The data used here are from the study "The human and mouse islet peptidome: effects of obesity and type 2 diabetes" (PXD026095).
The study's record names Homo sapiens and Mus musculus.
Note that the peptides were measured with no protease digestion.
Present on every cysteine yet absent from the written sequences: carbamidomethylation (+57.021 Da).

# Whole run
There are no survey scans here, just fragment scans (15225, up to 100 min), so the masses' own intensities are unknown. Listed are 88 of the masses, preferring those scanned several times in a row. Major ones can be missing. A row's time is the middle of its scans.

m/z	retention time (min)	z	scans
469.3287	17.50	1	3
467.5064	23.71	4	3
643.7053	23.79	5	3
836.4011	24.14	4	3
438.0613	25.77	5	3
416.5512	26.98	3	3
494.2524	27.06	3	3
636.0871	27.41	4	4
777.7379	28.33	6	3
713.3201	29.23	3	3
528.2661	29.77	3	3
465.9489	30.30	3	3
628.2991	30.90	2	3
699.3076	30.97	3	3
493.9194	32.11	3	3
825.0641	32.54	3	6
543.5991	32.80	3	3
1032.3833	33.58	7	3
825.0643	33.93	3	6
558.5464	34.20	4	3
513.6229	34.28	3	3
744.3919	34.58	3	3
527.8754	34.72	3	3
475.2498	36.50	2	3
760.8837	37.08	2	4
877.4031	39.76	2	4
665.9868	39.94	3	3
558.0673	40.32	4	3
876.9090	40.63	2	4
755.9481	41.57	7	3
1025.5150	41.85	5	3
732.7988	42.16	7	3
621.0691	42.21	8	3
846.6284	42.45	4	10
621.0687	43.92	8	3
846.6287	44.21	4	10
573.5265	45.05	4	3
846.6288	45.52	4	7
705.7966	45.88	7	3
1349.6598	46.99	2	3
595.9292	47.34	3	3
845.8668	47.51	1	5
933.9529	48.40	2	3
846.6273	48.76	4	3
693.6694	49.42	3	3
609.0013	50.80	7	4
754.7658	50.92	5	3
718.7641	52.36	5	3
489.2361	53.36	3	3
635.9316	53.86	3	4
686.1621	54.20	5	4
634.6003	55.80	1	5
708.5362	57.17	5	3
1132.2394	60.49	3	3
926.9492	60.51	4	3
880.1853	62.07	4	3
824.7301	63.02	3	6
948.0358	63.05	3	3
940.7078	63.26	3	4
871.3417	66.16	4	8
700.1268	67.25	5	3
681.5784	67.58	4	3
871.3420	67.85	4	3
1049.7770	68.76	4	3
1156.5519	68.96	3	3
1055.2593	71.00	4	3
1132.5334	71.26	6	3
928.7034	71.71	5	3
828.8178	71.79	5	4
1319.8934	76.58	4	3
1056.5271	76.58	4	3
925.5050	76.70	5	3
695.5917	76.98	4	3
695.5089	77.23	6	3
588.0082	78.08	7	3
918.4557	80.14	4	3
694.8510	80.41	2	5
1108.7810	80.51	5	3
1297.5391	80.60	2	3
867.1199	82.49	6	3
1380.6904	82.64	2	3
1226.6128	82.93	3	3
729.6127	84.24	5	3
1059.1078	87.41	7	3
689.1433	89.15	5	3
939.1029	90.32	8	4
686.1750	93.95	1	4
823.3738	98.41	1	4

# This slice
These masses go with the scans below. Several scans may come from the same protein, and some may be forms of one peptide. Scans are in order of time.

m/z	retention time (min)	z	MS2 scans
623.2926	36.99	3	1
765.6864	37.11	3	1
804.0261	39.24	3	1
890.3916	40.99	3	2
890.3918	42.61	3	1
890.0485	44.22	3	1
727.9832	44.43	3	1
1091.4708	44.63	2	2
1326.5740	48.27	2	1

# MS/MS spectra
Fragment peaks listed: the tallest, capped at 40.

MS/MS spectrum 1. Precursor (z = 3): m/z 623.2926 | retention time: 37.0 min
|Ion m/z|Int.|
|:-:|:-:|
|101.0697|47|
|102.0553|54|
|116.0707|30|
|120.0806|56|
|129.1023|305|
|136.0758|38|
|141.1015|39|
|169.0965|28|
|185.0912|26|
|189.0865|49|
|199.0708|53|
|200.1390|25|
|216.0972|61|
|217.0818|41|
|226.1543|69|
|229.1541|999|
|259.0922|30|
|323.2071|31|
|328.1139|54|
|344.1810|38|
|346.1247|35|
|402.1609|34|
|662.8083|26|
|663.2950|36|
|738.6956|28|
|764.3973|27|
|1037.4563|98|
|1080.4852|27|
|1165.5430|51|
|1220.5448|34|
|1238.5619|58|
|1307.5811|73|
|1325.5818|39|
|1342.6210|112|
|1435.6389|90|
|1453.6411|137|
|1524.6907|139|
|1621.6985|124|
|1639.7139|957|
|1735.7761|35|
Explained peaks:
101.0697	imm Q
102.0553	imm E
120.0806	imm F
189.0865	a2
199.0708	b2-H2O
216.0972	internal SQ
217.0818	b2
229.1541	y2
259.0922	internal EE
328.1139	b3-H2O
344.1810	y3
346.1247	b3
402.1609	internal SQAD
663.2950	b12 2+
1080.4852	b9
1220.5448	b11-H2O
1238.5619	b11
1307.5811	b12-H2O
1325.5818	b12
1435.6389	b13-H2O
1453.6411	b13
1524.6907	b14
1621.6985	b15-H2O
1639.7139	b15
Candidates, best first: {"DTEEKSRSFSASQADPL": "very high"}
Source protein: Pro-glucagon (GCG, P01275, Homo sapiens)

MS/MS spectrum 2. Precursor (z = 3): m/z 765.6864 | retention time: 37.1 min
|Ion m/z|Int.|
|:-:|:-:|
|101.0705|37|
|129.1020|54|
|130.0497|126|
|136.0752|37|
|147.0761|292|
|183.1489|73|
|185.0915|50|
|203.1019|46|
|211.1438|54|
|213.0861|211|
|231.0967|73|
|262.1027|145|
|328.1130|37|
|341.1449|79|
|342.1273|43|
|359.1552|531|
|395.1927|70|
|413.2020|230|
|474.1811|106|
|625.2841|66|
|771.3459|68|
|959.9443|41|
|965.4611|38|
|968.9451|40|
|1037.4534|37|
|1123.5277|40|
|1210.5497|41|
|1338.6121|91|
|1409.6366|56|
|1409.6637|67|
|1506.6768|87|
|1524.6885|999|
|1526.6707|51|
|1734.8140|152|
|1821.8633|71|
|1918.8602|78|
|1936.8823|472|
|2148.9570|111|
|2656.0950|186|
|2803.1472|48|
Explained peaks:
101.0705	imm Q
130.0497	y1-NH3
147.0761	y1
183.1489	internal PL-CO
203.1019	a2
211.1438	internal PL
213.0861	b2-H2O
231.0967	b2
262.1027	y2
328.1130	internal DPD
341.1449	y3-H2O
342.1273	b3-H2O
359.1552	y3
413.2020	internal DPLS
474.1811	y4
625.2841	internal PLSDPD
771.3459	y7
959.9443	b18-H2O 2+
965.4611	b8
968.9451	b18 2+
1123.5277	b10
1338.6121	b12
1409.6637	b13
1506.6768	b14-H2O
1524.6885	b14
1734.8140	b16
1821.8633	b17
1918.8602	b18-H2O
1936.8823	b18
2148.9570	b20
Candidates, best first: {"TEEKSRSFSASQADPLSDPDQ": "very high"}
Source protein: Pro-glucagon (GCG, P01275, Homo sapiens)

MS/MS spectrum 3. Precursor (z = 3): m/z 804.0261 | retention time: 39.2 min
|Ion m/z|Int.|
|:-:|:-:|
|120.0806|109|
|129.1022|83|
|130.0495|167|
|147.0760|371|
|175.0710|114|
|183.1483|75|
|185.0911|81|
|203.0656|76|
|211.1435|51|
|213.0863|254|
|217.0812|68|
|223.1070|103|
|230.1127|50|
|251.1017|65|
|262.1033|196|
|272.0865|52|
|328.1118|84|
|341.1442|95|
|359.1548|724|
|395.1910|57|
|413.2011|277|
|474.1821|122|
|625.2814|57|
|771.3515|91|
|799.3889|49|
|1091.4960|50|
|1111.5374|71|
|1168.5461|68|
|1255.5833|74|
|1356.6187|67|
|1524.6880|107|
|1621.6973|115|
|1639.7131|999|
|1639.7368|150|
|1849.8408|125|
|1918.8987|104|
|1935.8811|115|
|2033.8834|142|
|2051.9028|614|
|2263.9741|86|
Relative to scan 2, the neutral mass is about 115.02 Da heavier. Recurring here: scan 2's y1, y2, y3, y4 and y7. Shifted by that mass: that scan's b13 to 1524.6880 (b14 here), b14 to 1639.7131 (b15 here), b16 to 1849.8408 (b17 here), b18 to 2051.9028 (b19 here), b20 to 2263.9741 (b21 here).
Explained peaks:
120.0806	imm F
130.0495	y1-NH3
147.0760	y1
175.0710	internal SD-CO
183.1483	internal PL-CO
185.0911	internal DP-CO
203.0656	internal SD
211.1435	internal PL
213.0863	internal DP
217.0812	b2
262.1033	y2
328.1118	b3-H2O
341.1442	y3-H2O
359.1548	y3
413.2011	internal DPLS
474.1821	y4
625.2814	internal PLSDPD
771.3515	y7
1524.6880	b14
1621.6973	b15-H2O
1639.7131	b15
1849.8408	b17
1935.8811	y18
2033.8834	b19-H2O
2051.9028	b19
2263.9741	b21
Candidates, best first: {"DTEEKSRSFSASQADPLSDPDQ": "high"}
Source protein: Pro-glucagon (GCG, P01275, Homo sapiens)

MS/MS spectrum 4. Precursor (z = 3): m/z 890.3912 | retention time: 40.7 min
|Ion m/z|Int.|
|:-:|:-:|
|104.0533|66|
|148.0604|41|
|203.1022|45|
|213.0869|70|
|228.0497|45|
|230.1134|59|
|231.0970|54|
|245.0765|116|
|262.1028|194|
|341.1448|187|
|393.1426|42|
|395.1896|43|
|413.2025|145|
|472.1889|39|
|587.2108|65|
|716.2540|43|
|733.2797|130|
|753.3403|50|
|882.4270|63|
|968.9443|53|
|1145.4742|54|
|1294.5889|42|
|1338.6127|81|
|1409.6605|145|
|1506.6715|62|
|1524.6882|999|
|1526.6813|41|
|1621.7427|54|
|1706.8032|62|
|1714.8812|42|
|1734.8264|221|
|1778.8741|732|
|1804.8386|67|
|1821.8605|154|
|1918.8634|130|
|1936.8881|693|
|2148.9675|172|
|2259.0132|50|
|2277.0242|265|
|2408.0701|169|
Relative to scan 2, the neutral mass is about 374.11 Da heavier. The peaks in common include scan 2's b2, b13, b14, b16, b17, b18, b18 2+ and b20. Moved by the same mass: that scan's y3 to 733.2797 (y6 here), y7 to 1145.4742 (y10 here).
Explained peaks:
104.0533	imm M
148.0604	y1
203.1022	a2
213.0869	b2-H2O
231.0970	b2
245.0765	y2-NH3
262.1028	y2
341.1448	internal PDQ
393.1426	y3
413.2025	internal DPLS
472.1889	internal PDQM
716.2540	y6-NH3
733.2797	y6
968.9443	b18 2+
1145.4742	y10
1409.6605	b13
1506.6715	b14-H2O
1524.6882	b14
1621.7427	b15
1734.8264	b16
1804.8386	b17-NH3
1821.8605	b17
1918.8634	b18-H2O
1936.8881	b18
2148.9675	b20
2259.0132	b21-H2O
2277.0242	b21
2408.0701	b22
Candidates, best first: {"TEEKSRSFSASQADPLSDPDQMNE": "very high"}
Source protein: Pro-glucagon (GCG, P01275, Homo sapiens)

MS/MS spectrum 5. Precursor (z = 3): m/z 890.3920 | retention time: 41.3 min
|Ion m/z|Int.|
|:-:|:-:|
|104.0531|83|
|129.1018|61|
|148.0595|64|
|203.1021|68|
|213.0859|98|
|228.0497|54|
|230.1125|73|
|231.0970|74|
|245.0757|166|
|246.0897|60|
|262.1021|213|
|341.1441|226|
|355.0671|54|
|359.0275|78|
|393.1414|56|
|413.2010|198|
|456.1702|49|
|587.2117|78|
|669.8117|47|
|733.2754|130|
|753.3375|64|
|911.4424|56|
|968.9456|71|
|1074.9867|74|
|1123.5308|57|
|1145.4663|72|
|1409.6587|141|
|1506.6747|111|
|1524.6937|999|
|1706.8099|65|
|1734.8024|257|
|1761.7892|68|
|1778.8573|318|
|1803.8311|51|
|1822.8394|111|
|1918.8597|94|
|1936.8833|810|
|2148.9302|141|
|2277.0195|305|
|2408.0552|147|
Same precursor as scan 4. Shared peaks include scan 4's b20, b21, b22, y1, y2, y3, y6 and y10.
Explained peaks:
104.0531	imm M
148.0595	y1
203.1021	a2
213.0859	b2-H2O
231.0970	b2
245.0757	y2-NH3
246.0897	internal MN
262.1021	y2
341.1441	internal PDQ
393.1414	y3
413.2010	internal DPLS
456.1702	internal DPDQ
669.8117	b12 2+
733.2754	y6
911.4424	b17 2+
968.9456	b18 2+
1074.9867	b20 2+
1123.5308	b10
1145.4663	y10
1409.6587	b13
1506.6747	b14-H2O
1524.6937	b14
1734.8024	b16
1803.8311	b17-H2O
1918.8597	b18-H2O
1936.8833	b18
2148.9302	b20
2277.0195	b21
2408.0552	b22
Candidates, best first: {"TEEKSRSFSASQADPLSDPDQMNE": "very high"}
Source protein: Pro-glucagon (GCG, P01275, Homo sapiens)

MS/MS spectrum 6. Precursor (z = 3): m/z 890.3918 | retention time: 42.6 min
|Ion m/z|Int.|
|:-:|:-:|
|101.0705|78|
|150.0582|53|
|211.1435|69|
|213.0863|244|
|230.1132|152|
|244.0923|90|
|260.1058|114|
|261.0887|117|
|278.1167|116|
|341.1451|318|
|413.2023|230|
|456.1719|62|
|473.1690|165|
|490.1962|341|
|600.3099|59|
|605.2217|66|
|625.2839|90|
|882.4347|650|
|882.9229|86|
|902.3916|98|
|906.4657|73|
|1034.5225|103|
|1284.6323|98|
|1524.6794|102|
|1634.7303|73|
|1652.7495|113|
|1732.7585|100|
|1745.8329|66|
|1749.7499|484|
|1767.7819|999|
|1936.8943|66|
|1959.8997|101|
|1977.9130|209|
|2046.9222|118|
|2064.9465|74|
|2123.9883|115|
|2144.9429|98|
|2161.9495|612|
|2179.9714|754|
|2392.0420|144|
Explained peaks:
101.0705	a1
150.0582	y1
211.1435	internal PL
213.0863	internal DP
244.0923	b2
260.1058	y2-H2O
261.0887	y2-NH3
278.1167	y2
341.1451	internal PDQ
413.2023	internal DPLS
456.1719	b4-H2O
473.1690	y4-NH3
490.1962	y4
605.2217	y5
625.2839	internal PLSDPD
902.3916	y8
1634.7303	b15-H2O
1652.7495	b15
1767.7819	b16
1959.8997	b18-H2O
1977.9130	b18
2046.9222	b19-H2O
2064.9465	b19
2161.9495	b20-H2O
2179.9714	b20
2392.0420	b22
Candidates, best first: {"QDTEEKSRSFSASQADPLSDPDQM": "high"}
Source protein: Pro-glucagon (GCG, P01275, Homo sapiens)

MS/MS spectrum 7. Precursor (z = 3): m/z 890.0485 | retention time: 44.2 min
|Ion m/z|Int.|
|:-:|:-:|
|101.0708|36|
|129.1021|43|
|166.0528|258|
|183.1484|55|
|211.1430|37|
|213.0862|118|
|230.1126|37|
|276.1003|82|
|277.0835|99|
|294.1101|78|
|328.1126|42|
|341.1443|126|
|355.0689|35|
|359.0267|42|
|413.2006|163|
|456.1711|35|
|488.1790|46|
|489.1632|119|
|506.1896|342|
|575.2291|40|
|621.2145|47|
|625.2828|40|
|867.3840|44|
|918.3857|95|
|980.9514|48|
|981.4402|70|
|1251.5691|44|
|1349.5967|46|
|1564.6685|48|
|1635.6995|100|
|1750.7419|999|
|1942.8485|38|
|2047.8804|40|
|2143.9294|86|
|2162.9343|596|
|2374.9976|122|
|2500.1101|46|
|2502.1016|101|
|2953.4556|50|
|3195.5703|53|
Explained peaks:
101.0708	imm Q
166.0528	y1
183.1484	internal PL-CO
211.1430	internal PL
213.0862	internal DP
230.1126	y2-CH4SO
276.1003	y2-H2O
277.0835	y2-NH3
294.1101	y2
328.1126	b3
341.1443	internal PDQ
413.2006	internal DPLS
456.1711	internal DPDQ
488.1790	y4-H2O
489.1632	y4-NH3
506.1896	y4
621.2145	y5
625.2828	internal PLSDPD
918.3857	y8
980.9514	b18 2+
1349.5967	b12
1564.6685	b14
1635.6995	b15
1750.7419	b16
1942.8485	b18-H2O
2047.8804	b19
2162.9343	b20
2374.9976	b22
Candidates, best first: {"(pyro)-QDTEEKSRSFSASQADPLSDPDQM(ox)": "high"}
Source protein: Pro-glucagon (GCG, P01275, Homo sapiens)

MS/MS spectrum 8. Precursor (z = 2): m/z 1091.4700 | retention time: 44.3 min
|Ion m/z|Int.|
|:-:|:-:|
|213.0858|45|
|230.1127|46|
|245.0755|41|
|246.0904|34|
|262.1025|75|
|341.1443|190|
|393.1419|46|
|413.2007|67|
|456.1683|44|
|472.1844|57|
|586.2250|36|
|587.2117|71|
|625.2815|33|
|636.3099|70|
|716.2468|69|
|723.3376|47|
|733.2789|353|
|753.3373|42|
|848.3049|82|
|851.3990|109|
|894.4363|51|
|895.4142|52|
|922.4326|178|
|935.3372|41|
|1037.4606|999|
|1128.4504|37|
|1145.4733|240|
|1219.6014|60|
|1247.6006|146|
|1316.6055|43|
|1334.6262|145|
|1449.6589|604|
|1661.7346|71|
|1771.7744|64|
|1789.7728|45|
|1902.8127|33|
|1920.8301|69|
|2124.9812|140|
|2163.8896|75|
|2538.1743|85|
Compared with scan 4, this peptide measures about 487.23 Da lighter. Recurring here: that scan's y2, y3, y6 and y10. Shifted by that mass: that scan's b13 to 922.4326 (b9 here), b14 to 1037.4606 (b10 here), b16 to 1247.6006 (b12 here), b17 to 1334.6262 (b13 here), b18 to 1449.6589 (b14 here).
Explained peaks:
213.0858	internal DP
245.0755	y2-NH3
246.0904	internal MN
262.1025	y2
341.1443	internal PDQ
393.1419	y3
413.2007	internal DPLS
456.1683	internal DPDQ
472.1844	internal PDQM
586.2250	internal PDQMN
625.2815	internal PLSDPD
636.3099	b6
716.2468	y6-NH3
723.3376	b7
733.2789	y6
848.3049	y7
851.3990	b8
894.4363	a9
922.4326	b9
935.3372	y8
1037.4606	b10
1128.4504	y10-NH3
1145.4733	y10
1219.6014	a12
1247.6006	b12
1334.6262	b13
1449.6589	b14
1661.7346	b16
1771.7744	b17-H2O
1902.8127	b18-H2O
1920.8301	b18
Candidates, best first: {"SRSFSASQADPLSDPDQMNE": "very high"}
Source protein: Pro-glucagon (GCG, P01275, Homo sapiens)

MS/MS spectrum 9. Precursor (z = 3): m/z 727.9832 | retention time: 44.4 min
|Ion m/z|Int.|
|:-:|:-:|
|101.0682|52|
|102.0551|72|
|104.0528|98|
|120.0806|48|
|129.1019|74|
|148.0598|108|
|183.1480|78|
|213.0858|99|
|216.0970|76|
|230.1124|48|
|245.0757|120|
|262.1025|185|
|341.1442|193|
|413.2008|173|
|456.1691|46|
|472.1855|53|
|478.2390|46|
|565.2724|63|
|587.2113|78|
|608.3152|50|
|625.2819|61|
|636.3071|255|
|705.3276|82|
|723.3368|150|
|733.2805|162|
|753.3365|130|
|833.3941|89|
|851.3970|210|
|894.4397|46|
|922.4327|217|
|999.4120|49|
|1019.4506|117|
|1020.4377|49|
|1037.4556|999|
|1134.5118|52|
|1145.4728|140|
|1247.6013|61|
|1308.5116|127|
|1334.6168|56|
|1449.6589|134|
Same neutral mass as scan 8, at another charge and at about the same time. Shared peaks include scan 8's b9, b10, b12, b13, b14, y2, y6 and y10.
Explained peaks:
102.0551	imm E
104.0528	imm M
120.0806	imm F
148.0598	y1
213.0858	internal DP
216.0970	internal SQ
245.0757	y2-NH3
262.1025	y2
341.1442	internal PDQ
413.2008	internal DPLS
456.1691	internal DPDQ
472.1855	internal PDQM
478.2390	b4
565.2724	b5
608.3152	a6
625.2819	internal PLSDPD
636.3071	b6
705.3276	b7-H2O
723.3368	b7
733.2805	y6
833.3941	b8-H2O
851.3970	b8
894.4397	a9
922.4327	b9
1019.4506	b10-H2O
1020.4377	b10-NH3
1037.4556	b10
1134.5118	b11
1145.4728	y10
1247.6013	b12
1334.6168	b13
1449.6589	b14
Candidates, best first: {"SRSFSASQADPLSDPDQMNE": "very high"}
Source protein: Pro-glucagon (GCG, P01275, Homo sapiens)

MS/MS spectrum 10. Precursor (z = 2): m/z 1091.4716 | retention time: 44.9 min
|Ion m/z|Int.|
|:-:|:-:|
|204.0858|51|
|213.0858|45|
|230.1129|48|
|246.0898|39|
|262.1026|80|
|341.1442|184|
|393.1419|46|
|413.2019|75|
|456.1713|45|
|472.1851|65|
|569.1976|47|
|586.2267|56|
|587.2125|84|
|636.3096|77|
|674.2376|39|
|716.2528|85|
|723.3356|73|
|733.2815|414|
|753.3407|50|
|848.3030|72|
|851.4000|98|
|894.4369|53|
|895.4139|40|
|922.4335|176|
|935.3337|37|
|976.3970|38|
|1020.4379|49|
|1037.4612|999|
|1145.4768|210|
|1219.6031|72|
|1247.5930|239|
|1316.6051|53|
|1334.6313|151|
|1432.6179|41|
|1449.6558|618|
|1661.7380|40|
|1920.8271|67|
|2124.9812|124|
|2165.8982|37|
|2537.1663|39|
The same neutral mass as scan 9, at another charge and at about the same time. Shared peaks include scan 9's b9, b10, b12, b13, b14, y2, y6 and y10.
Explained peaks:
213.0858	internal DP
246.0898	internal MN
262.1026	y2
341.1442	internal PDQ
393.1419	y3
413.2019	internal DPLS
456.1713	internal DPDQ
472.1851	internal PDQM
586.2267	internal PDQMN
636.3096	b6
716.2528	y6-NH3
723.3356	b7
733.2815	y6
848.3030	y7
851.4000	b8
894.4369	a9
895.4139	b17 2+
922.4335	b9
935.3337	y8
1020.4379	b10-NH3
1037.4612	b10
1145.4768	y10
1219.6031	a12
1247.5930	b12
1316.6051	b13-H2O
1334.6313	b13
1432.6179	b14-NH3
1449.6558	b14
1661.7380	b16
1920.8271	b18
Candidates, best first: {"SRSFSASQADPLSDPDQMNE": "very high"}
Source protein: Pro-glucagon (GCG, P01275, Homo sapiens)

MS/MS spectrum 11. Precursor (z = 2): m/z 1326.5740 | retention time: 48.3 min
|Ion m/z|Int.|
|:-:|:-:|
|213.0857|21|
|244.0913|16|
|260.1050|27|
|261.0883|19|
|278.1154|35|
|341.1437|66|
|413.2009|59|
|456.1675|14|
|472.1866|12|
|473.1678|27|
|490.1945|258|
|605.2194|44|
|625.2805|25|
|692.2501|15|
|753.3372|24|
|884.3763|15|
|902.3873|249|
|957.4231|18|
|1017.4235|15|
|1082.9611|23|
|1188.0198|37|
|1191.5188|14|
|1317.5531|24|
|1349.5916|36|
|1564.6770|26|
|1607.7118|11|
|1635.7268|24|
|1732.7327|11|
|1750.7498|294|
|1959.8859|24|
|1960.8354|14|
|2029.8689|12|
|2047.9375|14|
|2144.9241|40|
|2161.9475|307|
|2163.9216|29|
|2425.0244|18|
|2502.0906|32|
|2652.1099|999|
Relative to scan 7, this peptide measures about 15.99 Da lighter. The peaks in common include that scan's b12, b14, b15 and b16. Shifted by that mass: that scan's y2 to 278.1154, y4 to 490.1945, y5 to 605.2194, y8 to 902.3873.
Explained peaks:
213.0857	internal DP
244.0913	internal DQ
260.1050	y2-H2O
261.0883	y2-NH3
278.1154	y2
341.1437	internal PDQ
413.2009	internal DPLS
456.1675	internal DPDQ
472.1866	y4-H2O
473.1678	y4-NH3
490.1945	y4
605.2194	y5
625.2805	internal PLSDPD
692.2501	y6
884.3763	y8-H2O
902.3873	y8
957.4231	b8
1017.4235	y9
1188.0198	b22 2+
1191.5188	b10
1317.5531	p-H2O 2+
1349.5916	b12
1564.6770	b14
1635.7268	b15
1732.7327	b16-H2O
1750.7498	b16
2047.9375	b19
2144.9241	b20-H2O
2652.1099	p
Candidates, best first: {"(pyro)-QDTEEKSRSFSASQADPLSDPDQM": "high"}
Source protein: Pro-glucagon (GCG, P01275, Homo sapiens)

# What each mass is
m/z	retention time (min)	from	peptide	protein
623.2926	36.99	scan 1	DTEEKSRSFSASQADPL	GCG
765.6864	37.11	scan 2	TEEKSRSFSASQADPLSDPDQ	GCG
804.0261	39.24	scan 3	DTEEKSRSFSASQADPLSDPDQ	GCG
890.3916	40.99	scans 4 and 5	TEEKSRSFSASQADPLSDPDQMNE	GCG
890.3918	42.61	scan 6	QDTEEKSRSFSASQADPLSDPDQM	GCG
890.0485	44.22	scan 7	(pyro)-QDTEEKSRSFSASQADPLSDPDQM(ox)	GCG
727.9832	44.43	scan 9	SRSFSASQADPLSDPDQMNE	GCG
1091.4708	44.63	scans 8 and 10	SRSFSASQADPLSDPDQMNE	GCG
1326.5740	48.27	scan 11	(pyro)-QDTEEKSRSFSASQADPLSDPDQM	GCG

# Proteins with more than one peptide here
- Scans 1, 2, 3, 4, 5, 6, 7, 8, 9, 10 and 11: 6 peptides of Pro-glucagon (GCG, P01275, Homo sapiens). These scans cover residues 24-49 of its 180 residues.